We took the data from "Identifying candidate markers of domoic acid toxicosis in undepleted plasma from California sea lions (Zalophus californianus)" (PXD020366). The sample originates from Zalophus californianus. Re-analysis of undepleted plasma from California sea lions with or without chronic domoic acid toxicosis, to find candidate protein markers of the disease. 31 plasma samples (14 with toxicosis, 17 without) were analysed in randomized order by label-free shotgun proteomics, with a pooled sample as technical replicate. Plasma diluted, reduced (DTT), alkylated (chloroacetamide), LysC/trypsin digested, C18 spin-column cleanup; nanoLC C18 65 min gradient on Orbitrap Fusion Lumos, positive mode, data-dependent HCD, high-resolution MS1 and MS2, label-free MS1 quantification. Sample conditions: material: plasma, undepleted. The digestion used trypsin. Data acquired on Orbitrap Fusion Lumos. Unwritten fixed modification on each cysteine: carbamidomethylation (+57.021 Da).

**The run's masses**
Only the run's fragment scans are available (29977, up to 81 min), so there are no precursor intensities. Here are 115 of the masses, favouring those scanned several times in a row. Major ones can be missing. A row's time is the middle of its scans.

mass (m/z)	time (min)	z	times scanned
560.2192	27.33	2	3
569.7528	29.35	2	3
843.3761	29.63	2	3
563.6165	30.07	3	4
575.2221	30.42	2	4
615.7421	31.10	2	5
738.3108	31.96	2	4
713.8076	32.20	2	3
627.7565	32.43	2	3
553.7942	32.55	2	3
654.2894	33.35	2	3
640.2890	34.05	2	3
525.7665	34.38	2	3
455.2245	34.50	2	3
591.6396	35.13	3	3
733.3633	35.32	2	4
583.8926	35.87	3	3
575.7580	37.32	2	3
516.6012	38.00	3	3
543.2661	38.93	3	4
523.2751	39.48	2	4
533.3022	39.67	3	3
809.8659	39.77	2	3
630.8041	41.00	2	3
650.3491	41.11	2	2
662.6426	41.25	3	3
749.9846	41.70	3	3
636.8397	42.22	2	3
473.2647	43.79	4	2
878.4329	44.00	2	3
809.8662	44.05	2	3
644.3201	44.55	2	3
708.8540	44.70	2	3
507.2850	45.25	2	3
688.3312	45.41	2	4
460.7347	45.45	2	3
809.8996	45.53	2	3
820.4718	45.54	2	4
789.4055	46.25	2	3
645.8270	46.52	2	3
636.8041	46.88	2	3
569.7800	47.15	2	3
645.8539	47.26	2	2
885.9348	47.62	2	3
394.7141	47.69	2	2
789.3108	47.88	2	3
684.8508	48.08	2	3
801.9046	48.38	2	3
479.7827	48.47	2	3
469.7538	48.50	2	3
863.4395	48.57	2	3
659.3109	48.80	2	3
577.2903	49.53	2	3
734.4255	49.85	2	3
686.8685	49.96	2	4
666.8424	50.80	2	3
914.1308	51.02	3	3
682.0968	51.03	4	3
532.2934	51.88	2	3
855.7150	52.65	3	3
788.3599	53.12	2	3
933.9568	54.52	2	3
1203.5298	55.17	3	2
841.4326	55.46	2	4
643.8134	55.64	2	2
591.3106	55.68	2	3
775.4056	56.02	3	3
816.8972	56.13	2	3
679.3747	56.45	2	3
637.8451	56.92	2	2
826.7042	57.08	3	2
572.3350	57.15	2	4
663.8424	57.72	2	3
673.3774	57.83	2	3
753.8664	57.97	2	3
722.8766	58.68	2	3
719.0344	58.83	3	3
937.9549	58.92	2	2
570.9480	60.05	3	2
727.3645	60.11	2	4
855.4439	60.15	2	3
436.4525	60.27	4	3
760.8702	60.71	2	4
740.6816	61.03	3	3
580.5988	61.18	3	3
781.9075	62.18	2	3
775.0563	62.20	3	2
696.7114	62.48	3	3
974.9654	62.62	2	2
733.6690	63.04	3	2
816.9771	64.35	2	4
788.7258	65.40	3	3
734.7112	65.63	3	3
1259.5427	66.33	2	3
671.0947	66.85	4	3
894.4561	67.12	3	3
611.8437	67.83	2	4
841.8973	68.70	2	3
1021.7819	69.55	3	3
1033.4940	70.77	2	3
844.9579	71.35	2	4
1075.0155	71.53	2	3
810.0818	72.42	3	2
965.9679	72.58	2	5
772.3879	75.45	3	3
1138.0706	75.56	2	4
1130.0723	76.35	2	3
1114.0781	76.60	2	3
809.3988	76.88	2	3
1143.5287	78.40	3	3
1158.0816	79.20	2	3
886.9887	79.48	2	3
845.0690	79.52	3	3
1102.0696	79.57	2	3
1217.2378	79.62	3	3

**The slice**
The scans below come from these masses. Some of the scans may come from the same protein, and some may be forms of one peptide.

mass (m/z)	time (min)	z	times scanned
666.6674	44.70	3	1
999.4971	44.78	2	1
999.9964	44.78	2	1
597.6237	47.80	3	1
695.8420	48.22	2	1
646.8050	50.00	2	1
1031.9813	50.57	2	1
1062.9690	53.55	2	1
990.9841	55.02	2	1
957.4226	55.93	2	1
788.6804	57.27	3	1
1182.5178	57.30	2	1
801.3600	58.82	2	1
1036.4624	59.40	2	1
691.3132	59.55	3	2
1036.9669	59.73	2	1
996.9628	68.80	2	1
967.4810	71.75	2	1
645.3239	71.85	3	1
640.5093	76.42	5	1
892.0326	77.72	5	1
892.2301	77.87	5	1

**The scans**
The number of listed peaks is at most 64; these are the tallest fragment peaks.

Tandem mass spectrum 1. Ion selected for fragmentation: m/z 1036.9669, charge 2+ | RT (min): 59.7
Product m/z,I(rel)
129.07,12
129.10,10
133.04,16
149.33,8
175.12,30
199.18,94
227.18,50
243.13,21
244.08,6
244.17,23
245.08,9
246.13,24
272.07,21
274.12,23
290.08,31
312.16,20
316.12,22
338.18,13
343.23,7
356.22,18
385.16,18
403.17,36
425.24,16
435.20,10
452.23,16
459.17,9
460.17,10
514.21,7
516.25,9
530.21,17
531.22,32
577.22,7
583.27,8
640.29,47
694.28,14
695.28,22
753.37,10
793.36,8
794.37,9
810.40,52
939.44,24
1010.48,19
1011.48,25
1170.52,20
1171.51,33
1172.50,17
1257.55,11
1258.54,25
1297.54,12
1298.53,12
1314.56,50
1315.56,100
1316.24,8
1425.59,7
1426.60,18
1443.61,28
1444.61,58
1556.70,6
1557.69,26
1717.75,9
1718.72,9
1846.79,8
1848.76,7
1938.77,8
What it could be: {"LIECLEGSCAEGLGMNYR as its M+1 isotope": 0.99}
Source protein: Prothrombin (F2, A0A6P9EW85)
Fragment matches: 133.04 = imm. C(cam) | 175.12 = y(1) | 199.18 = a(2) | 227.18 = b(2) | 243.13 = int IE | 246.13 = int CL-CO | 272.07 = int EC-H2O | 274.12 = int CL | 290.08 = int EC | 338.18 = y(2) | 356.22 = b(3) | 385.16 = int IEC-H2O | 403.17 = int IEC | 435.20 = y(3)-NH3 | 452.23 = y(3) | 516.25 = b(4) | 583.27 = y(4) | 640.29 = y(5) | 753.37 = y(6) | 793.36 = y(7)-NH3 | 794.37 = y(7)-NH3 M+1 | 810.40 = y(7) | 939.44 = y(8) | 1010.48 = y(9) | 1011.48 = y(9) M+1 | 1170.52 = y(10) | 1171.51 = y(10) M+1 | 1257.55 = y(11) | 1258.54 = y(11) M+1 | 1297.54 = y(12)-NH3 | 1314.56 = y(12) | 1315.56 = y(12) M+1 | 1425.59 = y(13)-H2O | 1426.60 = y(13)-NH3 | 1443.61 = y(13) | 1444.61 = y(13) M+1 | 1556.70 = y(14) | 1557.69 = y(14) M+1 | 1717.75 = b(16)-NH3

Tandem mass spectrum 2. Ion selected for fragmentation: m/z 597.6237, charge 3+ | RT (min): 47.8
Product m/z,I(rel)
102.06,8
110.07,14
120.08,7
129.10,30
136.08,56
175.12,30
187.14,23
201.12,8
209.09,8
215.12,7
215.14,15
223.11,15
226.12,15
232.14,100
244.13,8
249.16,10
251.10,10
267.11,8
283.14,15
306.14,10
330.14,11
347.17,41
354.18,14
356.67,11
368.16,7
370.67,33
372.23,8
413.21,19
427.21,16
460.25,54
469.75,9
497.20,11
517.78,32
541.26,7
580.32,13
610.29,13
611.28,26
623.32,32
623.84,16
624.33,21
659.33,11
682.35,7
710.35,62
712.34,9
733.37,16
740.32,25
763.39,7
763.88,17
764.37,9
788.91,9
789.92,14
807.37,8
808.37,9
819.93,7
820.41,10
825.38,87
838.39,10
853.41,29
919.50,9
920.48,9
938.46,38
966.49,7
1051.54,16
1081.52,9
What it could be: {"DKTEHELLDSYIDGR": 0.99}
Source protein: Prothrombin (F2, A0A6P9EW85)
Fragment matches: 102.06 = imm. E | 110.07 = imm. H | 136.08 = imm. Y | 175.12 = y(1) | 215.12 = y(2)-NH3 | 223.11 = int SY-CO | 226.12 = b(2)-H2O | 232.14 = y(2) | 244.13 = b(2) | 251.10 = int SY | 267.11 = int EH | 306.14 = b(5) 2+ | 330.14 = y(3)-NH3 | 347.17 = y(3) | 368.16 = int TEH | 370.67 = b(6) 2+ | 427.21 = b(7) 2+ | 460.25 = y(4) | 497.20 = int TEHE | 541.26 = b(9) 2+ | 611.28 = b(5) | 623.32 = y(5) | 659.33 = y(11) 2+ | 710.35 = y(6) | 740.32 = b(6) | 807.37 = y(7)-H2O | 825.38 = y(7) | 853.41 = b(7) | 938.46 = y(8) | 966.49 = b(8) | 1051.54 = y(9) | 1081.52 = b(9)

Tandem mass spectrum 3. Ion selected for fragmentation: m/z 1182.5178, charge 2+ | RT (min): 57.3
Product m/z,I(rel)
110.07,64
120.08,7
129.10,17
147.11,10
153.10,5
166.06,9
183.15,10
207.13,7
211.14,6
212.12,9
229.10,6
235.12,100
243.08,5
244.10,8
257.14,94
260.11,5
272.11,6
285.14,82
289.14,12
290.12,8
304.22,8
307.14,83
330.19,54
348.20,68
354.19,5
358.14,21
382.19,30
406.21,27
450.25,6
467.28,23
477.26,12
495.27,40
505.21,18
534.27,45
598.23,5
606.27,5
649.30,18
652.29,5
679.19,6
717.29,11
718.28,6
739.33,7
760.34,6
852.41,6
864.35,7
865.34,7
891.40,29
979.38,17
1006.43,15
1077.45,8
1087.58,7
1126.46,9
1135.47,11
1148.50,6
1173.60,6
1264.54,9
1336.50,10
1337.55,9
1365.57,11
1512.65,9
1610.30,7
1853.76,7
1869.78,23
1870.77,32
What it could be: {"IPHFPMEFTEEDNQDGAVCK": 0.99}
Source protein: Clusterin (CLU, A0A6J2DAG9)
Fragment matches: 110.07 = imm. H | 120.08 = imm. F | 129.10 = y(1)-H2O | 147.11 = y(1) | 183.15 = a(2) | 207.13 = int PH-CO | 211.14 = b(2) | 229.10 = int PM | 235.12 = int PH | 244.10 = int QD | 257.14 = int HF-CO | 260.11 = int VC | 285.14 = int HF | 289.14 = y(2)-H2O | 290.12 = y(2)-NH3 | 307.14 = y(2) | 330.19 = b(3)-H2O | 348.20 = b(3) | 358.14 = int PME | 382.19 = int PHF | 406.21 = y(3) | 467.28 = a(4) | 477.26 = y(4) | 495.27 = b(4) | 505.21 = int FPME | 534.27 = y(5) | 649.30 = y(6) | 760.34 = y(7)-NH3 | 852.41 = b(7) | 891.40 = y(8) | 1006.43 = y(9) | 1077.45 = y(18) 2+ | 1135.47 = y(10) | 1264.54 = y(11) | 1365.57 = y(12) | 1512.65 = y(13) | 1869.78 = y(16) | 1870.77 = b(16)-NH3

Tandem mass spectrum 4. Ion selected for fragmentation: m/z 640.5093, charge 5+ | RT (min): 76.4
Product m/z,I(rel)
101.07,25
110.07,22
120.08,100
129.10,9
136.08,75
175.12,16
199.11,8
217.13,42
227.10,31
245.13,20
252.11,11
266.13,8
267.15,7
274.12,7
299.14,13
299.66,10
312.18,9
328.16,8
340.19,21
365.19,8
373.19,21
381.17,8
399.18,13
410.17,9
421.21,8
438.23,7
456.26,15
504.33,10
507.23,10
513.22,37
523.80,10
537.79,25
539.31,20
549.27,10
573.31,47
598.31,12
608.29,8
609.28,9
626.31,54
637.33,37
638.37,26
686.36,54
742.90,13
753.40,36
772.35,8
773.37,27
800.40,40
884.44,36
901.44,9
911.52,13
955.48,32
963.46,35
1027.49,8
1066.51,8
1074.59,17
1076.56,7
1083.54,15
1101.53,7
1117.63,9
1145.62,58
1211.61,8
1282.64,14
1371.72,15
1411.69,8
What it could be: {"NFHNIFQPFFDMIHQAQQAMDVNLHR": 0.99}
Source protein: Clusterin (CLU, A0A6J2DAG9)
Fragment matches: 101.07 = imm. Q | 110.07 = imm. H | 120.08 = imm. F | 175.12 = y(1) | 312.18 = y(2) | 328.16 = int QAQ | 365.19 = int HNI | 381.17 = b(3)-H2O | 399.18 = b(3) | 410.17 = int FFD | 507.23 = int PFFD | 513.22 = b(4) | 539.31 = y(4) | 598.31 = a(5) | 609.28 = b(5)-NH3 | 626.31 = b(5) | 638.37 = y(5) | 753.40 = y(6) | 773.37 = b(6) | 884.44 = y(7) | 901.44 = b(7) | 955.48 = y(8) | 1027.49 = y(17) 2+ | 1066.51 = y(9)-NH3 | 1083.54 = y(9) | 1211.61 = y(10) | 1282.64 = y(11)

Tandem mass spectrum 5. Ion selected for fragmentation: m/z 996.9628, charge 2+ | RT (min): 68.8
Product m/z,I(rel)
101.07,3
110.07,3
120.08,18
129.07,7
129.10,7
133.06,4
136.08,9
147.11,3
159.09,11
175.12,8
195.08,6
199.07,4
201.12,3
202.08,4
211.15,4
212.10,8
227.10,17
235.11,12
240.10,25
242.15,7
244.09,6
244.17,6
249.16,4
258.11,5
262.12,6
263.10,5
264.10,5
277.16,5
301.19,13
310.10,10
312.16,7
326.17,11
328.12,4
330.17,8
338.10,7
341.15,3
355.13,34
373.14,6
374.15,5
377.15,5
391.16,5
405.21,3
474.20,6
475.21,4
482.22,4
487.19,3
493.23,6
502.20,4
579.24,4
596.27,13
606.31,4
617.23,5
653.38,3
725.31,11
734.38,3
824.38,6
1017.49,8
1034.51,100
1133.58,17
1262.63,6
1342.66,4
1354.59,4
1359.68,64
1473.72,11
What it could be: {"EQDFNPEVPLVENFCR": 0.99}
Source protein: Prothrombin (F2, A0A6P9EW85)
Fragment matches: 101.07 = imm. Q | 120.08 = imm. F | 175.12 = y(1) | 211.15 = int PL | 212.10 = int NP | 227.10 = int PE | 235.11 = int DF-CO | 240.10 = b(2)-H2O | 244.09 = int QD | 258.11 = b(2) | 262.12 = int FN | 263.10 = int DF | 326.17 = int PEV | 341.15 = int NPE | 355.13 = b(3)-H2O | 373.14 = b(3) | 377.15 = int DFN | 391.16 = int QDF | 474.20 = int DFNP | 482.22 = y(3) | 502.20 = b(4)-H2O | 579.24 = y(4)-NH3 | 596.27 = y(4) | 617.23 = b(5)-NH3 | 725.31 = y(5) | 824.38 = y(6) | 1017.49 = y(8)-NH3 | 1034.51 = y(8) | 1133.58 = y(9) | 1262.63 = y(10) | 1342.66 = y(11)-NH3 | 1359.68 = y(11) | 1473.72 = y(12)

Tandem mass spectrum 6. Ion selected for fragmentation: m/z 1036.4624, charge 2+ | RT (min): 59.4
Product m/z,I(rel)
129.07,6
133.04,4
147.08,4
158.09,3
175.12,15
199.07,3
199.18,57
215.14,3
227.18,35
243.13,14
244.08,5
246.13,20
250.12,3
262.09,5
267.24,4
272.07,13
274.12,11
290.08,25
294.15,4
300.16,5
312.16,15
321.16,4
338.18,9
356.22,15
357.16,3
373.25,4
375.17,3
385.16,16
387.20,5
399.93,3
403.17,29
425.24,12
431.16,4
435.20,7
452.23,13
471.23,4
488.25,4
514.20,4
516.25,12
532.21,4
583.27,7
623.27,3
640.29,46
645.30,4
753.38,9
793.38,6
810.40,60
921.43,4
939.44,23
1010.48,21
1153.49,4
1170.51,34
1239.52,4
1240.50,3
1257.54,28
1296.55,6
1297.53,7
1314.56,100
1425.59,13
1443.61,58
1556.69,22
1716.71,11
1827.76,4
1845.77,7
What it could be: {"LIECLEGSCAEGLGMNYR": 0.99}
Source protein: Prothrombin (F2, A0A6P9EW85)
Fragment matches: 133.04 = imm. C(cam) | 158.09 = y(1)-NH3 | 175.12 = y(1) | 199.18 = a(2) | 215.14 = int IE-CO | 227.18 = b(2) | 243.13 = int IE | 246.13 = int CL-CO | 262.09 = int EC-CO | 272.07 = int EC-H2O | 274.12 = int CL | 290.08 = int EC | 321.16 = y(2)-NH3 | 338.18 = y(2) | 356.22 = b(3) | 385.16 = int IEC-H2O | 403.17 = int IEC | 435.20 = y(3)-NH3 | 452.23 = y(3) | 488.25 = a(4) | 516.25 = b(4) | 532.21 = int ECLE | 583.27 = y(4) | 623.27 = y(5)-NH3 | 640.29 = y(5) | 753.38 = y(6) | 793.38 = y(7)-NH3 | 810.40 = y(7) | 921.43 = y(8)-H2O | 939.44 = y(8) | 1010.48 = y(9) | 1153.49 = y(10)-NH3 | 1170.51 = y(10) | 1239.52 = y(11)-H2O | 1240.50 = y(11)-NH3 | 1257.54 = y(11) | 1296.55 = y(12)-H2O | 1297.53 = y(12)-NH3 | 1314.56 = y(12) | 1425.59 = y(13)-H2O | 1443.61 = y(13) | 1556.69 = y(14) | 1716.71 = y(15) | 1827.76 = y(16)-H2O | 1845.77 = y(16)

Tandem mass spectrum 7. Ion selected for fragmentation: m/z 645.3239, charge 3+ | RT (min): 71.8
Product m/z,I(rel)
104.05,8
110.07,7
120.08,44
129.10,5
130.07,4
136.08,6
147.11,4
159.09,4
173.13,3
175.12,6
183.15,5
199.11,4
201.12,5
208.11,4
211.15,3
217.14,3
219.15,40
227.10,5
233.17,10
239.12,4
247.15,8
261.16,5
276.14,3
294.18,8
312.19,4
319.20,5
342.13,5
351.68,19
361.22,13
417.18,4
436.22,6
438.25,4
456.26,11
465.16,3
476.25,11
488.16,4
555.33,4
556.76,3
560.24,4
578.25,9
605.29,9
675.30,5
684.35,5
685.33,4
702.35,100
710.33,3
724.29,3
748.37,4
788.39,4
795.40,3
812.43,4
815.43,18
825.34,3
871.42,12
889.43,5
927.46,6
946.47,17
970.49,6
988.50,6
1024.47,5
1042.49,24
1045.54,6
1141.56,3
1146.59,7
What it could be: {"LFDSDPITVMIPEDVSR": 0.99}
Source protein: Clusterin (CLU, A0A6J2DAG9)
Fragment matches: 104.05 = imm. M | 120.08 = imm. F | 173.13 = int TV-CO | 175.12 = y(1) | 183.15 = int PI-CO | 199.11 = int PE-CO | 201.12 = int TV | 211.15 = int PI | 227.10 = int PE | 233.17 = a(2) | 261.16 = b(2) | 294.18 = int PIT-H2O | 312.19 = int PIT | 342.13 = int PED | 351.68 = y(6) 2+ | 361.22 = y(3) | 465.16 = int FDSD | 476.25 = y(4) | 560.24 = b(5)-H2O | 578.25 = b(5) | 605.29 = y(5) | 675.30 = b(6) | 702.35 = y(6) | 788.39 = b(7) | 815.43 = y(7) | 871.42 = b(8)-H2O | 889.43 = b(8) | 946.47 = y(8) | 970.49 = b(9)-H2O | 988.50 = b(9) | 1045.54 = y(9) | 1146.59 = y(10)

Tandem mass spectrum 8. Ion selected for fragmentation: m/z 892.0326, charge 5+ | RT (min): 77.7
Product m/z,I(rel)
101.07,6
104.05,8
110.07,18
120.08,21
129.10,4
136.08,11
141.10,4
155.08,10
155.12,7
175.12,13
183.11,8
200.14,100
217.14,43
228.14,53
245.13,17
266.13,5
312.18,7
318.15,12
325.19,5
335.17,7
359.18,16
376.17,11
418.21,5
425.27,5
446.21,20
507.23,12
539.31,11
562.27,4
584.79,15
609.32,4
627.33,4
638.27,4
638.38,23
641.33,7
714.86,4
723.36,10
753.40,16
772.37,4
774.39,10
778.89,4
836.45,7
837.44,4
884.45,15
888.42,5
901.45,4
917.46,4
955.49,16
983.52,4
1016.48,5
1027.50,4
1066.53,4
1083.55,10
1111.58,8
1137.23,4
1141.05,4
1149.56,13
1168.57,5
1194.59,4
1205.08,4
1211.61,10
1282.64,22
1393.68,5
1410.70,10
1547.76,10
Relative to scan 4, this peptide measures about 1257.62 Da heavier. Shared peaks include scan 4's y(5), y(6), y(7), y(8), y(9), y(10), y(11) and y(17) 2+.
What it could be: {"NIMPFPGYQPLNFHNIFQPFFDMIHQAQQAMDVNLHR": 0.90}
Source protein: Clusterin (CLU, A0A6J2DAG9)
Fragment matches: 101.07 = imm. Q | 104.05 = imm. M | 110.07 = imm. H | 120.08 = imm. F | 136.08 = imm. Y | 155.08 = int PG | 175.12 = y(1) | 200.14 = a(2) | 217.14 = int PF-CO | 228.14 = b(2) | 245.13 = int PF | 266.13 = int HQ | 312.18 = y(2) | 318.15 = int PGY | 325.19 = int PLN | 359.18 = b(3) | 376.17 = int MPF | 425.27 = y(3) | 446.21 = int PGYQ | 507.23 = int PFFD | 539.31 = y(4) | 562.27 = int PFPGY | 609.32 = int PLNFH | 638.27 = int PFFDM | 638.38 = y(5) | 723.36 = int PLNFHN | 753.40 = y(6) | 774.39 = y(13) 2+ | 884.45 = y(7) | 955.49 = y(8) | 1027.50 = y(17) 2+ | 1066.53 = y(9)-NH3 | 1083.55 = y(9) | 1141.05 = y(19)-NH3 2+ | 1149.56 = y(19) 2+ | 1194.59 = y(10)-NH3 | 1205.08 = y(20)-NH3 2+ | 1211.61 = y(10) | 1282.64 = y(11) | 1393.68 = y(12)-NH3 | 1410.70 = y(12) | 1547.76 = y(13)

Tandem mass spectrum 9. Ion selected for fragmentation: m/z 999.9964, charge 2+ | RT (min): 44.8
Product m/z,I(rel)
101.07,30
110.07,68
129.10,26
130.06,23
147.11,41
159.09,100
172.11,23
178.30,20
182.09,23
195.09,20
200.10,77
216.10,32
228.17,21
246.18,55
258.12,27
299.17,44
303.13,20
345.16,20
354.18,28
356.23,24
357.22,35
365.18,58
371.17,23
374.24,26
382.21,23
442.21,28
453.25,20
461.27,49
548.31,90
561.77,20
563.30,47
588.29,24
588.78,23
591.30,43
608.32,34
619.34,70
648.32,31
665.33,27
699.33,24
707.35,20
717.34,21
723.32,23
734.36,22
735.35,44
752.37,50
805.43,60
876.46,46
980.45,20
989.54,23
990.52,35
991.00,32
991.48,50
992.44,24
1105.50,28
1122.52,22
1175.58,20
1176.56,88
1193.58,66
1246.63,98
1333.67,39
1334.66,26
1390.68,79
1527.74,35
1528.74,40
What it could be: {"QAVTAHGSPCLAWASSQVK as its M+1 isotope": 0.99}
Source protein: Prothrombin (F2, A0A6P9EW85)
Fragment matches: 101.07 = a(1) | 110.07 = imm. H | 129.10 = y(1)-H2O | 147.11 = y(1) | 159.09 = imm. W | 172.11 = a(2) | 182.09 = b(2)-H2O | 195.09 = int HG | 200.10 = b(2) | 216.10 = int SQ | 228.17 = y(2)-H2O | 246.18 = y(2) | 258.12 = int AW | 299.17 = b(3) | 345.16 = int WAS | 356.23 = y(3)-H2O | 357.22 = y(3)-NH3 | 374.24 = y(3) | 382.21 = b(4)-H2O | 442.21 = int PCLA | 453.25 = b(5)-H2O | 461.27 = y(4) | 548.31 = y(5) | 561.77 = b(11) 2+ | 588.29 = b(12)-H2O 2+ | 588.78 = b(12)-NH3 2+ | 591.30 = b(6)-NH3 | 608.32 = b(6) | 619.34 = y(6) | 648.32 = b(7)-NH3 | 665.33 = b(7) | 699.33 = int PCLAWA | 717.34 = b(14)-NH3 2+ | 734.36 = b(8)-H2O | 735.35 = b(8)-NH3 | 752.37 = b(8) | 805.43 = y(7) | 876.46 = y(8) | 989.54 = y(9) | 991.00 = precursor-NH3 2+ | 1105.50 = b(11)-NH3 | 1175.58 = b(12)-H2O | 1176.56 = b(12)-NH3 | 1193.58 = b(12) | 1246.63 = y(11) | 1333.67 = y(12) | 1390.68 = y(13) | 1527.74 = y(14) | 1528.74 = y(14) M+1

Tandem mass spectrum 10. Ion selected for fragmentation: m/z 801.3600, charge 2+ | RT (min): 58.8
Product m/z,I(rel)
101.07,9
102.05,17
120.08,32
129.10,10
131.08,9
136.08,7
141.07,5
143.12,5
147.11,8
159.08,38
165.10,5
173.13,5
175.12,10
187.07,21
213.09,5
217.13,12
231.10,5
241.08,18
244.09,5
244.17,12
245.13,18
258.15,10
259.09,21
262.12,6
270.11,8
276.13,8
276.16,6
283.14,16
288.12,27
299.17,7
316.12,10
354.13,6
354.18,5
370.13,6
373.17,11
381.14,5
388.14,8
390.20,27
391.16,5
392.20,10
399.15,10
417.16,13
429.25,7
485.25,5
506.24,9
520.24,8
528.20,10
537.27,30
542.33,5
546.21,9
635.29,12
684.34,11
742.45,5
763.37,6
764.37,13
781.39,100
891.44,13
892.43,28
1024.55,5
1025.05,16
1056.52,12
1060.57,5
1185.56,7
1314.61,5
What it could be: {"TGEEEFQPFFNEK": 0.99}
Source protein: Prothrombin (F2, A0A6P9EW85)
Fragment matches: 101.07 = imm. Q | 102.05 = imm. E | 120.08 = imm. F | 129.10 = y(1)-H2O | 131.08 = a(2) | 141.07 = b(2)-H2O | 147.11 = y(1) | 159.08 = b(2) | 187.07 = int GE | 217.13 = int PF-CO | 231.10 = int EE-CO | 241.08 = int EE-H2O | 244.09 = int NE | 245.13 = int PF | 258.15 = y(2)-H2O | 259.09 = int EE | 262.12 = int FN | 270.11 = b(3)-H2O | 276.13 = int FQ | 276.16 = y(2) | 288.12 = b(3) | 316.12 = int GEE | 373.17 = y(3)-NH3 | 390.20 = y(3) | 391.16 = int FNE | 392.20 = int PFF | 399.15 = b(4)-H2O | 417.16 = b(4) | 506.24 = int PFFN | 520.24 = y(4)-NH3 | 528.20 = b(5)-H2O | 537.27 = y(4) | 546.21 = b(5) | 635.29 = int PFFNE | 684.34 = y(5) | 763.37 = y(6)-H2O | 764.37 = y(6)-NH3 | 781.39 = y(6) | 891.44 = y(7)-H2O | 892.43 = y(7)-NH3 | 1056.52 = y(8) | 1185.56 = y(9) | 1314.61 = y(10)

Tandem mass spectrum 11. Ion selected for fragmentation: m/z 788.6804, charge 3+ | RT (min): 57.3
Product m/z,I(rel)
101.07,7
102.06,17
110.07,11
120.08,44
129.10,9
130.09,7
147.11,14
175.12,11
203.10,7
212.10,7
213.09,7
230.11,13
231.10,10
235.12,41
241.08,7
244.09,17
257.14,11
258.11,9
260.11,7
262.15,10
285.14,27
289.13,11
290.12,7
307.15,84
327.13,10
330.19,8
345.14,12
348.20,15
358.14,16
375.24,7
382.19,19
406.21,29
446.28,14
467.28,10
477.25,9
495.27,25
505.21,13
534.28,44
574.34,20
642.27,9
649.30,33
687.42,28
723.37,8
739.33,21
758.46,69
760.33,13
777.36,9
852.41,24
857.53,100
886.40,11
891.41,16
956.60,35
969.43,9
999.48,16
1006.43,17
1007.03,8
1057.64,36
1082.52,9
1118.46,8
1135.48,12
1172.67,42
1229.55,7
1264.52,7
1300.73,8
Same neutral mass as scan 3, in a different charge state and at about the same time. The peaks in common include that scan's y(3), y(4), y(5), y(6), y(8), y(9), y(10) and y(11).
What it could be: {"IPHFPMEFTEEDNQDGAVCK": 0.99}
Source protein: Clusterin (CLU, A0A6J2DAG9)
Fragment matches: 101.07 = imm. Q | 102.06 = imm. E | 110.07 = imm. H | 120.08 = imm. F | 129.10 = y(1)-H2O | 130.09 = y(1)-NH3 | 147.11 = y(1) | 244.09 = int DGA | 289.13 = y(2)-H2O | 290.12 = y(2)-NH3 | 307.15 = y(2) | 330.19 = b(3)-H2O | 348.20 = b(3) | 358.14 = int PME | 382.19 = int PHF | 406.21 = y(3) | 467.28 = a(4) | 477.25 = y(4) | 495.27 = b(4) | 505.21 = int FPME | 534.28 = y(5) | 649.30 = y(6) | 723.37 = b(6) | 739.33 = int PHFPME | 760.33 = y(7)-NH3 | 777.36 = y(7) | 852.41 = b(7) | 891.41 = y(8) | 999.48 = b(8) | 1006.43 = y(9) | 1082.52 = b(9)-H2O | 1135.48 = y(10) | 1264.52 = y(11)

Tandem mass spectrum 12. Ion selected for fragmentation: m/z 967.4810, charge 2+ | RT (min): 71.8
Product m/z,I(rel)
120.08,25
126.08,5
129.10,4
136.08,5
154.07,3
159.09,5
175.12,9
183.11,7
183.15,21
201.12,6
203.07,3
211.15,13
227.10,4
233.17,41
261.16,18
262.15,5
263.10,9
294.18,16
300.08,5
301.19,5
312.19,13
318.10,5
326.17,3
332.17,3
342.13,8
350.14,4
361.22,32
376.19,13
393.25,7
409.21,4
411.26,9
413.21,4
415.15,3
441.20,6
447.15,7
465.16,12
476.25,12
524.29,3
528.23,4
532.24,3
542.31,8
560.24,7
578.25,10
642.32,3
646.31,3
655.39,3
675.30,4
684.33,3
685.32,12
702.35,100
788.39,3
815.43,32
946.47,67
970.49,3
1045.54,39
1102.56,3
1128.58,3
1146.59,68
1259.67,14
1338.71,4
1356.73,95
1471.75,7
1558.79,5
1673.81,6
The same neutral mass as scan 7, at another charge and at about the same time. Shared peaks include that scan's y(1), y(3), y(4), y(6), y(7), y(8), y(9) and y(10).
What it could be: {"LFDSDPITVMIPEDVSR": 0.99}
Source protein: Clusterin (CLU, A0A6J2DAG9)
Fragment matches: 120.08 = imm. F | 175.12 = y(1) | 183.11 = int TV-H2O | 183.15 = int PI-CO | 201.12 = int TV | 203.07 = int DS | 211.15 = int PI | 227.10 = int PE | 233.17 = a(2) | 261.16 = b(2) | 262.15 = y(2) | 263.10 = int FD | 294.18 = int PIT-H2O | 300.08 = int DSD-H2O | 312.19 = int PIT | 318.10 = int DSD | 326.17 = int DPI | 332.17 = int TVM | 342.13 = int PED | 350.14 = int FDS | 361.22 = y(3) | 376.19 = b(3) | 411.26 = int PITV | 413.21 = int SDPI | 415.15 = int DSDP | 441.20 = int PEDV | 465.16 = int FDSD | 476.25 = y(4) | 528.23 = int PEDVS | 542.31 = int PITVM | 560.24 = b(5)-H2O | 578.25 = b(5) | 655.39 = int PITVMI | 675.30 = b(6) | 684.33 = y(6)-H2O | 685.32 = y(6)-NH3 | 702.35 = y(6) | 788.39 = b(7) | 815.43 = y(7) | 946.47 = y(8) | 970.49 = b(9)-H2O | 1045.54 = y(9) | 1128.58 = y(10)-H2O | 1146.59 = y(10) | 1259.67 = y(11) | 1338.71 = y(12)-H2O | 1356.73 = y(12) | 1471.75 = y(13) | 1558.79 = y(14) | 1673.81 = y(15)

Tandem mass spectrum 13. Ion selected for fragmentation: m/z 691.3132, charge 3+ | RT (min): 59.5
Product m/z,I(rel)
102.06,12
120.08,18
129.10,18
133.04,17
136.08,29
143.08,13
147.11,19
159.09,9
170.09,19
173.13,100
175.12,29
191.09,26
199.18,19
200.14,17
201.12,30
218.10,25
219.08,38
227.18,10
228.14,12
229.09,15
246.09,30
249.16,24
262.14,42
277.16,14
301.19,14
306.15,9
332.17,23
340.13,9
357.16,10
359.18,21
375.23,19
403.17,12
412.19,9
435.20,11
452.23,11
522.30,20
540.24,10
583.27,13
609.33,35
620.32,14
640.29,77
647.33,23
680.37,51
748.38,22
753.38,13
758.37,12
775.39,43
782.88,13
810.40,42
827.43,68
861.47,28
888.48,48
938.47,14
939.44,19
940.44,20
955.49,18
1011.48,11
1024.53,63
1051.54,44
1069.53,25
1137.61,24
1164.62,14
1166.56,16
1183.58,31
Same neutral mass as scan 6, in a different charge state and at about the same time. The peaks in common include scan 6's b(2), y(1), y(3), y(4), y(5), y(6), y(7) and y(8).
What it could be: {"LIECLEGSCAEGLGMNYR": 0.99}
Source protein: Prothrombin (F2, A0A6P9EW85)
Fragment matches: 102.06 = imm. E | 133.04 = imm. C(cam) | 136.08 = imm. Y | 175.12 = y(1) | 199.18 = a(2) | 227.18 = b(2) | 435.20 = y(3)-NH3 | 452.23 = y(3) | 583.27 = y(4) | 640.29 = y(5) | 753.38 = y(6) | 810.40 = y(7) | 939.44 = y(8) | 940.44 = y(8) M+1

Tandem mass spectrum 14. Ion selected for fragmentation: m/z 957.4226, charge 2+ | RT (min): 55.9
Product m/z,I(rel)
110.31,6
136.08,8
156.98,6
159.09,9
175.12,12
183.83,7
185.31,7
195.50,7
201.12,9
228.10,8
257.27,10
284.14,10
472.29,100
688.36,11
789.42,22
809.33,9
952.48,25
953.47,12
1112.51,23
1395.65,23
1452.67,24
What it could be: {"DGSTTGPWCYTTDPTVR": 0.99}
Source protein: Prothrombin (F2, A0A6P9EW85)
Fragment matches: 136.08 = imm. Y | 159.09 = imm. W | 175.12 = y(1) | 201.12 = int TV | 472.29 = y(4) | 688.36 = y(6) | 789.42 = y(7) | 809.33 = int PWCYTT | 952.48 = y(8) | 1112.51 = y(9) | 1395.65 = y(11) | 1452.67 = y(12)

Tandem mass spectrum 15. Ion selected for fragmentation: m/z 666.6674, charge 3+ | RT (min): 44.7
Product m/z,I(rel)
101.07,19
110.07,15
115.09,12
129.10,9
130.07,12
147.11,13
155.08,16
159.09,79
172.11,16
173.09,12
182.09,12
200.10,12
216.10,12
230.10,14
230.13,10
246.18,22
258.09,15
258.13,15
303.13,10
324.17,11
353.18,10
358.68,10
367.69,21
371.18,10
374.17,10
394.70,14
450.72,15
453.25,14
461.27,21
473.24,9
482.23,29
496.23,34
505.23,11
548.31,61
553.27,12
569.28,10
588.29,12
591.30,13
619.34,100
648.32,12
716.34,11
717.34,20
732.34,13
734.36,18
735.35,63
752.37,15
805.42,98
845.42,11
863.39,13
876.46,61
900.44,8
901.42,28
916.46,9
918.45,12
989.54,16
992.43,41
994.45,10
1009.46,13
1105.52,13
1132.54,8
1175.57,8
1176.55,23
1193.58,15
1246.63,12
What it could be: {"QAVTAHGSPCLAWASSQVK": 0.99}
Source protein: Prothrombin (F2, A0A6P9EW85)
Fragment matches: 101.07 = a(1) | 110.07 = imm. H | 129.10 = y(1)-H2O | 147.11 = y(1) | 155.08 = int TA-H2O | 159.09 = imm. W | 172.11 = a(2) | 173.09 = int TA | 182.09 = b(2)-H2O | 200.10 = b(2) | 216.10 = int SQ | 230.10 = int PC-CO | 230.13 = int AW-CO | 246.18 = y(2) | 258.09 = int PC | 258.13 = int AW | 303.13 = int SSQ | 324.17 = b(7)-H2O 2+ | 367.69 = b(8)-H2O 2+ | 371.18 = int PCL | 374.17 = int ASSQ | 394.70 = y(7)-NH3 2+ | 453.25 = b(5)-H2O | 461.27 = y(4) | 496.23 = b(10)-H2O 2+ | 505.23 = b(10) 2+ | 548.31 = y(5) | 588.29 = b(12)-H2O 2+ | 591.30 = b(6)-NH3 | 619.34 = y(6) | 648.32 = b(7)-NH3 | 717.34 = b(14)-NH3 2+ | 734.36 = b(8)-H2O | 735.35 = b(8)-NH3 | 752.37 = b(8) | 805.42 = y(7) | 876.46 = y(8) | 989.54 = y(9) | 992.43 = b(10)-NH3 | 1009.46 = b(10) | 1105.52 = b(11)-NH3 | 1175.57 = b(12)-H2O | 1176.55 = b(12)-NH3 | 1193.58 = b(12) | 1246.63 = y(11)

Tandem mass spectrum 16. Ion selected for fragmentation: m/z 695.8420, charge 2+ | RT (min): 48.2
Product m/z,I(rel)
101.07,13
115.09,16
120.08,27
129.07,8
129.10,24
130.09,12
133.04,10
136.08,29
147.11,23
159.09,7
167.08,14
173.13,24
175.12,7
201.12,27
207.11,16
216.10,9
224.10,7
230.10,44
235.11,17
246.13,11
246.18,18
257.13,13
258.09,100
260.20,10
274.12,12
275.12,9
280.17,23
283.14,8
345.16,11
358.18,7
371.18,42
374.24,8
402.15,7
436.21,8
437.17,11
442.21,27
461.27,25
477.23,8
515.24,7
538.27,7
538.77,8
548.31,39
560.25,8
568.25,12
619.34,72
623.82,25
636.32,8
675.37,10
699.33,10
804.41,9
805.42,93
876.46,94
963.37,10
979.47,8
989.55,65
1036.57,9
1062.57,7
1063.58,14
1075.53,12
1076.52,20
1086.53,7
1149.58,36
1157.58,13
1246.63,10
Compared with scan 15, this peptide measures about 607.31 Da lighter. The peaks in common include scan 15's y(2), y(4), y(5), y(6), y(7), y(8), y(9) and y(11). Moved by the same mass: that scan's b(10) to 402.15 (b(4) here).
What it could be: {"GSPCLAWASSQVK": 0.99}
Source protein: Prothrombin (F2, A0A6P9EW85)
Fragment matches: 101.07 = imm. Q | 129.10 = y(1)-H2O | 130.09 = y(1)-NH3 | 133.04 = imm. C(cam) | 147.11 = y(1) | 159.09 = imm. W | 216.10 = int SQ | 224.10 = b(3)-H2O | 230.10 = int PC-CO | 246.13 = int CL-CO | 246.18 = y(2) | 258.09 = int PC | 274.12 = int CL | 345.16 = int CLA | 371.18 = int PCL | 374.24 = y(3) | 402.15 = b(4) | 442.21 = int PCLA | 461.27 = y(4) | 515.24 = b(5) | 548.31 = y(5) | 568.25 = b(6)-H2O | 619.34 = y(6) | 623.82 = y(11) 2+ | 699.33 = int PCLAWA | 805.42 = y(7) | 876.46 = y(8) | 989.55 = y(9) | 1149.58 = y(10) | 1246.63 = y(11)

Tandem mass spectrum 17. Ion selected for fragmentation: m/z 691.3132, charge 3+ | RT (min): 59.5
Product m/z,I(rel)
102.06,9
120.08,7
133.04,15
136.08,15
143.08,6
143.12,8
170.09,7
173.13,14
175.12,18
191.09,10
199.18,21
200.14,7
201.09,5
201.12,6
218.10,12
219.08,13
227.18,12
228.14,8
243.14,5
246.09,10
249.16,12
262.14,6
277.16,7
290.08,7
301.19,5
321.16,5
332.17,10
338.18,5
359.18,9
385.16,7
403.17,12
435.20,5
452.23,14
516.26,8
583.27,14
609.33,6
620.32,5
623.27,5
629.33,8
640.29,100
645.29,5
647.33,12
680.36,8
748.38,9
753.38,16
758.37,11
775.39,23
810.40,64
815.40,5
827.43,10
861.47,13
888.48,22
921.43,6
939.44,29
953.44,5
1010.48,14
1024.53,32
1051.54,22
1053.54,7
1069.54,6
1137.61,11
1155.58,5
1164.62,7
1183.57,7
The same precursor as scan 13 and at about the same time. The peaks in common include that scan's b(2), y(1), y(3), y(4), y(5), y(6), y(7) and y(8).
What it could be: {"LIECLEGSCAEGLGMNYR": 0.99}
Source protein: Prothrombin (F2, A0A6P9EW85)
Fragment matches: 102.06 = imm. E | 133.04 = imm. C(cam) | 136.08 = imm. Y | 175.12 = y(1) | 199.18 = a(2) | 201.09 = int AE | 218.10 = int MN-CO | 227.18 = b(2) | 228.14 = int GLG | 243.14 = int IE | 246.09 = int MN | 290.08 = int EC | 321.16 = y(2)-NH3 | 338.18 = y(2) | 359.18 = int GLGM | 385.16 = int IEC-H2O | 403.17 = int IEC | 435.20 = y(3)-NH3 | 452.23 = y(3) | 516.26 = b(4) | 583.27 = y(4) | 623.27 = y(5)-NH3 | 629.33 = b(5) | 640.29 = y(5) | 753.38 = y(6) | 758.37 = b(6) | 810.40 = y(7) | 815.40 = b(7) | 921.43 = y(8)-H2O | 939.44 = y(8) | 1010.48 = y(9)

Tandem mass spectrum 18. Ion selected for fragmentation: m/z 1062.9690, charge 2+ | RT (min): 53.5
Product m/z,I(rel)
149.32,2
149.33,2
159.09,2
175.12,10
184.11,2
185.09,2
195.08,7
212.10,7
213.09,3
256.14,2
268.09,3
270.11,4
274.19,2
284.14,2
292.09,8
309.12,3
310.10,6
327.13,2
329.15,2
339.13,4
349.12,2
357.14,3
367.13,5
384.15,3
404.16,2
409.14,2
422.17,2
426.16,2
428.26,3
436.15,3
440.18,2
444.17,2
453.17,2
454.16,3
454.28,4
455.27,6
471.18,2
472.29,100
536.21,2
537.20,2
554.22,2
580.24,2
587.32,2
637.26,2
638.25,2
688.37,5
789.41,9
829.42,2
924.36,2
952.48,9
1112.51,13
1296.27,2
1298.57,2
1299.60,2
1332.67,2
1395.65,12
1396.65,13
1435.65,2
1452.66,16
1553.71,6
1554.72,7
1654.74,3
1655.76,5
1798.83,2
Compared with scan 14, the neutral mass is about 211.09 Da heavier. The peaks in common include scan 14's y(1), y(4), y(6), y(7), y(8), y(9), y(11) and y(12).
What it could be: {"NPDGSTTGPWCYTTDPTVR": 0.99}
Source protein: Prothrombin (F2, A0A6P9EW85)
Fragment matches: 159.09 = imm. W | 175.12 = y(1) | 184.11 = a(2) | 185.09 = int PD-CO | 195.08 = b(2)-NH3 | 212.10 = b(2) | 213.09 = int PD | 256.14 = int PW-CO | 270.11 = int PDG | 274.19 = y(2) | 284.14 = int PW | 309.12 = b(3)-H2O | 310.10 = b(3)-NH3 | 327.13 = b(3) | 357.14 = int PDGS | 367.13 = b(4)-NH3 | 384.15 = b(4) | 444.17 = int PWC | 453.17 = b(5)-H2O | 454.16 = b(5)-NH3 | 454.28 = y(4)-H2O | 455.27 = y(4)-NH3 | 471.18 = b(5) | 472.29 = y(4) | 554.22 = b(6)-H2O | 587.32 = y(5) | 688.37 = y(6) | 789.41 = y(7) | 952.48 = y(8) | 1112.51 = y(9) | 1298.57 = y(10) | 1395.65 = y(11) | 1396.65 = y(11) M+1 | 1435.65 = y(12)-NH3 | 1452.66 = y(12) | 1553.71 = y(13) | 1554.72 = y(13) M+1 | 1798.83 = y(16)

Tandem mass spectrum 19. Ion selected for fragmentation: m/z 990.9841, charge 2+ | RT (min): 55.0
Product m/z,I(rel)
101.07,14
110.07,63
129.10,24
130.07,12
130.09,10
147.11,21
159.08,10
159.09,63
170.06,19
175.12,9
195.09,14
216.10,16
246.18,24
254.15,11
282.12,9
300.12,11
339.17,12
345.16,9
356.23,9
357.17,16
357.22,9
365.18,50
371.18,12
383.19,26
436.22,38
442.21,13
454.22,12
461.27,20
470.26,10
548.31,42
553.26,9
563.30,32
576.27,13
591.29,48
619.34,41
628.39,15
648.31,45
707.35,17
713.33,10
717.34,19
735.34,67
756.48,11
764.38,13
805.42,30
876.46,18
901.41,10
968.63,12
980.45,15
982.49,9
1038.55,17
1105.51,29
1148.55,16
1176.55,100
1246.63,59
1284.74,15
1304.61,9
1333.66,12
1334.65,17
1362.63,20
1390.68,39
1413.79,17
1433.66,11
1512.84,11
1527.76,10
Against scan 15, the neutral mass is about 17.03 Da lighter. Shared peaks include scan 15's y(1), y(2), y(4), y(5), y(6), y(7), y(8) and y(11). Moved by the same mass: scan 15's b(8) to 735.34, b(12) to 1176.55.
What it could be: {"(-17.03)-QAVTAHGSPCLAWASSQVK": 0.99}
Source protein: Prothrombin (F2, A0A6P9EW85)
Fragment matches: 101.07 = imm. Q | 110.07 = imm. H | 129.10 = y(1)-H2O | 130.09 = y(1)-NH3 | 147.11 = y(1) | 159.08 = int AS | 159.09 = imm. W | 195.09 = int HG | 216.10 = int SQ | 246.18 = y(2) | 254.15 = a(3) | 345.16 = int CLA | 356.23 = y(3)-H2O | 365.18 = b(4)-H2O | 371.18 = int PCL | 383.19 = b(4) | 436.22 = b(5)-H2O | 442.21 = int PCLA | 454.22 = b(5) | 461.27 = y(4) | 548.31 = y(5) | 553.26 = b(11) 2+ | 563.30 = a(6) | 591.29 = b(6) | 619.34 = y(6) | 648.31 = b(7) | 707.35 = a(8) | 717.34 = b(14) 2+ | 735.34 = b(8) | 764.38 = y(14) 2+ | 805.42 = y(7) | 876.46 = y(8) | 1105.51 = b(11) | 1148.55 = a(12) | 1176.55 = b(12) | 1246.63 = y(11) | 1333.66 = y(12) | 1362.63 = b(13) | 1390.68 = y(13) | 1433.66 = b(14) | 1527.76 = y(14)

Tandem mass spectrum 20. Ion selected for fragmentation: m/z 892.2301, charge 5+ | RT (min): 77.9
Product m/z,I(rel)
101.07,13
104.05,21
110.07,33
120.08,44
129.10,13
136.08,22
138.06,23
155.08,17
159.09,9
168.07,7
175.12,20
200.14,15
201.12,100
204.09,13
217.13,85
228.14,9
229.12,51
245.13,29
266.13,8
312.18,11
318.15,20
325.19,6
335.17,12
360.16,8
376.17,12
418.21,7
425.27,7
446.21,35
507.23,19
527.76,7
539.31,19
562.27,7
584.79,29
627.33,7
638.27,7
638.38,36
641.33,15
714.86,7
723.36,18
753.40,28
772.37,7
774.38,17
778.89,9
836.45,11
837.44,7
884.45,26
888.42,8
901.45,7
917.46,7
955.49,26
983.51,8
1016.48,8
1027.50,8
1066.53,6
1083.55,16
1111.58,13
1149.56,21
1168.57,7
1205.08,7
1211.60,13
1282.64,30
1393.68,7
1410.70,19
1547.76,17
Compared with scan 8, this peptide measures about 0.99 Da heavier. The peaks in common include that scan's y(9), y(10), y(11), y(12), y(13), y(13) 2+, y(17) 2+ and y(19) 2+. Moved by the same mass: that scan's b(2) to 229.12, b(3) to 360.16.
What it could be: {"N(+0.98)IMPFPGYQPLNFHNIFQPFFDMIHQAQQAMDVNLHR": 0.90}
Source protein: Clusterin (CLU, A0A6J2DAG9)
Fragment matches: 101.07 = imm. Q | 104.05 = imm. M | 110.07 = imm. H | 120.08 = imm. F | 136.08 = imm. Y | 155.08 = int PG | 175.12 = y(1) | 200.14 = int LN-CO | 201.12 = a(2) | 217.13 = int PF-CO | 228.14 = int LN | 229.12 = b(2) | 245.13 = int PF | 266.13 = int HQ | 312.18 = y(2) | 318.15 = int PGY | 325.19 = int PLN | 360.16 = b(3) | 376.17 = int MPF | 425.27 = y(3) | 446.21 = int PGYQ | 507.23 = int PFFD | 539.31 = y(4) | 562.27 = int PFPGY | 638.27 = int PFFDM | 638.38 = y(5) | 723.36 = int PLNFHN | 753.40 = y(6) | 774.38 = y(13) 2+ | 884.45 = y(7) | 955.49 = y(8) | 1027.50 = y(17) 2+ | 1083.55 = y(9) | 1149.56 = y(19) 2+ | 1205.08 = y(20)-NH3 2+ | 1211.60 = y(10) | 1282.64 = y(11) | 1393.68 = y(12)-NH3 | 1410.70 = y(12) | 1547.76 = y(13)

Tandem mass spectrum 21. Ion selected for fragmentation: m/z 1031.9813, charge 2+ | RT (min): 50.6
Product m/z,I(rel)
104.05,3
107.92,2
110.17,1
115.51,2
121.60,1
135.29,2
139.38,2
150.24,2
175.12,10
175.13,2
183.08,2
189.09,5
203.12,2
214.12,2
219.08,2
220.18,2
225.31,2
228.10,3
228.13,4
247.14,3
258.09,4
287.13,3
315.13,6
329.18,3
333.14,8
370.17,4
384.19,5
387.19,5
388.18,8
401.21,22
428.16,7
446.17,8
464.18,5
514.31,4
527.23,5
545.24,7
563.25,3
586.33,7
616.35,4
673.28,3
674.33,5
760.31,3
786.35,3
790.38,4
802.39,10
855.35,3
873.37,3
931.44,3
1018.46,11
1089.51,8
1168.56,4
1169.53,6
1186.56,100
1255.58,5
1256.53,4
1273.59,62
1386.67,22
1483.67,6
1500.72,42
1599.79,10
What it could be: {"TSGSMVNLSPASEQCLPER": 0.99}
Source protein: Prothrombin (F2, A0A6P9EW85)
Fragment matches: 104.05 = imm. M | 175.12 = y(1) | 189.09 = b(2) | 214.12 = int VN | 219.08 = int SM | 228.10 = b(3)-H2O | 228.13 = int NL | 287.13 = y(2)-NH3 | 315.13 = b(4)-H2O | 333.14 = b(4) | 384.19 = y(3)-NH3 | 401.21 = y(3) | 446.17 = b(5)-H2O | 464.18 = b(5) | 514.31 = y(4) | 545.24 = b(6)-H2O | 563.25 = b(6) | 674.33 = y(5) | 790.38 = b(8) | 802.39 = y(6) | 931.44 = y(7) | 1018.46 = y(8) | 1089.51 = y(9) | 1168.56 = y(10)-H2O | 1169.53 = y(10)-NH3 | 1186.56 = y(10) | 1255.58 = y(11)-H2O | 1256.53 = y(11)-NH3 | 1273.59 = y(11) | 1386.67 = y(12) | 1483.67 = y(13)-NH3 | 1500.72 = y(13) | 1599.79 = y(14)

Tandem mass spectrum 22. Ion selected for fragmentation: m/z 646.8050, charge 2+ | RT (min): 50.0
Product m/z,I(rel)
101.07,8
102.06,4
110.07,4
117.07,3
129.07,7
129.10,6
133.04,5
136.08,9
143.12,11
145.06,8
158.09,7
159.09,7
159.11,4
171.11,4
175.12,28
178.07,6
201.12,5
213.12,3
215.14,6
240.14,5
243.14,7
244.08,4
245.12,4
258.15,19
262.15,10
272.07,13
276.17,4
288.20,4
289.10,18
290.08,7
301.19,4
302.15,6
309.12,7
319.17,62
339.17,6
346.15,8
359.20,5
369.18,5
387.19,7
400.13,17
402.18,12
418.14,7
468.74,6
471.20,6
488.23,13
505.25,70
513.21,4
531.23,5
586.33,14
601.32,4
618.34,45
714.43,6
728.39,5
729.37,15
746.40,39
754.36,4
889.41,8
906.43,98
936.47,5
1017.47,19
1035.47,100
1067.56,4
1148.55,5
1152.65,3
What it could be: {"SGIECQLWGSR": 0.99}
Source protein: Prothrombin (F2, A0A6P9EW85)
Fragment matches: 101.07 = imm. Q | 102.06 = imm. E | 117.07 = a(2) | 133.04 = imm. C(cam) | 143.12 = int GI-CO | 145.06 = b(2) | 158.09 = y(1)-NH3 | 159.09 = imm. W | 171.11 = int GI | 175.12 = y(1) | 215.14 = int IE-CO | 240.14 = b(3)-H2O | 243.14 = int IE | 245.12 = y(2)-NH3 | 258.15 = b(3) | 262.15 = y(2) | 272.07 = int EC-H2O | 289.10 = int CQ | 290.08 = int EC | 302.15 = y(3)-NH3 | 319.17 = y(3) | 359.20 = a(4) | 369.18 = b(4)-H2O | 387.19 = b(4) | 400.13 = int ECQ-H2O | 402.18 = int CQL | 418.14 = int ECQ | 488.23 = y(4)-NH3 | 505.25 = y(4) | 531.23 = int IECQ | 601.32 = y(5)-NH3 | 618.34 = y(5) | 728.39 = y(6)-H2O | 729.37 = y(6)-NH3 | 746.40 = y(6) | 889.41 = y(7)-NH3 | 906.43 = y(7) | 1017.47 = y(8)-H2O | 1035.47 = y(8) | 1148.55 = y(9)

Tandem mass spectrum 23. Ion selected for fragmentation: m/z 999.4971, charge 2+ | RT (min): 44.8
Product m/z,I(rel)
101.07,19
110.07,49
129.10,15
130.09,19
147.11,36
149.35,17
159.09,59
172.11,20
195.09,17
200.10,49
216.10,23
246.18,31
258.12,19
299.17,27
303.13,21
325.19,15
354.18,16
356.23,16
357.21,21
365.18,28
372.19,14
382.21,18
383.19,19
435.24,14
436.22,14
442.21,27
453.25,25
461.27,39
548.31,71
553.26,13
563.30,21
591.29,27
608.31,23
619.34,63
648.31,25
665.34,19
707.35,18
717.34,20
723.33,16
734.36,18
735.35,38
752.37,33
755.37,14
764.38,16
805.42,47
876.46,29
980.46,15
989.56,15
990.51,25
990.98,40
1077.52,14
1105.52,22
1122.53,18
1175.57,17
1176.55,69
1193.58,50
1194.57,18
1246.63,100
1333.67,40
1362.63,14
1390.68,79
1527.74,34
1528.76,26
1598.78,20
Same neutral mass as scan 15, at another charge and at about the same time. The peaks in common include scan 15's y(1), y(2), y(4), y(5), y(6), y(7), y(8) and y(11).
What it could be: {"QAVTAHGSPCLAWASSQVK": 0.99}
Source protein: Prothrombin (F2, A0A6P9EW85)
Fragment matches: 101.07 = a(1) | 110.07 = imm. H | 129.10 = y(1)-H2O | 130.09 = y(1)-NH3 | 147.11 = y(1) | 159.09 = imm. W | 172.11 = a(2) | 195.09 = int HG | 200.10 = b(2) | 216.10 = int SQ | 246.18 = y(2) | 258.12 = int AW | 299.17 = b(3) | 303.13 = int SSQ | 356.23 = y(3)-H2O | 357.21 = y(3)-NH3 | 382.21 = b(4)-H2O | 383.19 = b(4)-NH3 | 442.21 = int PCLA | 453.25 = b(5)-H2O | 461.27 = y(4) | 548.31 = y(5) | 553.26 = b(11)-NH3 2+ | 591.29 = b(6)-NH3 | 608.31 = b(6) | 619.34 = y(6) | 648.31 = b(7)-NH3 | 665.34 = b(7) | 717.34 = b(14)-NH3 2+ | 734.36 = b(8)-H2O | 735.35 = b(8)-NH3 | 752.37 = b(8) | 755.37 = y(14)-H2O 2+ | 764.38 = y(14) 2+ | 805.42 = y(7) | 876.46 = y(8) | 990.98 = precursor-NH3 2+ | 1105.52 = b(11)-NH3 | 1175.57 = b(12)-H2O | 1176.55 = b(12)-NH3 | 1193.58 = b(12) | 1246.63 = y(11) | 1333.67 = y(12) | 1362.63 = b(13)-NH3 | 1390.68 = y(13) | 1527.74 = y(14) | 1598.78 = y(15)

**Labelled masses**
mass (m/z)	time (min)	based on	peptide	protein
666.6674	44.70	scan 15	QAVTAHGSPCLAWASSQVK	Prothrombin (A0A6P9EW85)
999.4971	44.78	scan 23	QAVTAHGSPCLAWASSQVK	Prothrombin (A0A6P9EW85)
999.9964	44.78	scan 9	QAVTAHGSPCLAWASSQVK as its M+1 isotope	Prothrombin (A0A6P9EW85)
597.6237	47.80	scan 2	DKTEHELLDSYIDGR	Prothrombin (A0A6P9EW85)
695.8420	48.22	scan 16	GSPCLAWASSQVK	Prothrombin (A0A6P9EW85)
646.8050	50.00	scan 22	SGIECQLWGSR	Prothrombin (A0A6P9EW85)
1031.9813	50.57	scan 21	TSGSMVNLSPASEQCLPER	Prothrombin (A0A6P9EW85)
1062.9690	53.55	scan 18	NPDGSTTGPWCYTTDPTVR	Prothrombin (A0A6P9EW85)
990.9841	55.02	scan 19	(-17.03)-QAVTAHGSPCLAWASSQVK	Prothrombin (A0A6P9EW85)
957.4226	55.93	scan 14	DGSTTGPWCYTTDPTVR	Prothrombin (A0A6P9EW85)
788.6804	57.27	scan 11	IPHFPMEFTEEDNQDGAVCK	CLU
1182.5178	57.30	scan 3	IPHFPMEFTEEDNQDGAVCK	CLU
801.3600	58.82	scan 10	TGEEEFQPFFNEK	Prothrombin (A0A6P9EW85)
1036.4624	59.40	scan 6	LIECLEGSCAEGLGMNYR	Prothrombin (A0A6P9EW85)
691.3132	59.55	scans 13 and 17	LIECLEGSCAEGLGMNYR	Prothrombin (A0A6P9EW85)
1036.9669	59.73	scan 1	LIECLEGSCAEGLGMNYR as its M+1 isotope	Prothrombin (A0A6P9EW85)
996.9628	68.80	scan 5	EQDFNPEVPLVENFCR	Prothrombin (A0A6P9EW85)
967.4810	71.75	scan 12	LFDSDPITVMIPEDVSR	CLU
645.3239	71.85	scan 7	LFDSDPITVMIPEDVSR	CLU
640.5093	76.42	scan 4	NFHNIFQPFFDMIHQAQQAMDVNLHR	CLU
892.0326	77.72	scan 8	NIMPFPGYQPLNFHNIFQPFFDMIHQAQQAMDVNLHR	CLU
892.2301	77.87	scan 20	N(+0.98)IMPFPGYQPLNFHNIFQPFFDMIHQAQQAMDVNLHR	CLU

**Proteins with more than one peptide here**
- Scans 1, 2, 5, 6, 9, 10, 13, 14, 15, 16, 17, 18, 19, 21, 22 and 23: 10 peptides of Prothrombin (F2, A0A6P9EW85). These scans cover residues 101-118, 126-136, 160-178, 200-218, 226-244, 249-264, 315-327 and 349-363 of its 622 residues.
- Scans 3, 4, 7, 8, 11, 12 and 20: 4 peptides of Clusterin (CLU, A0A6J2DAG9). These scans cover residues 225-281 and 404-420 of its 444 residues.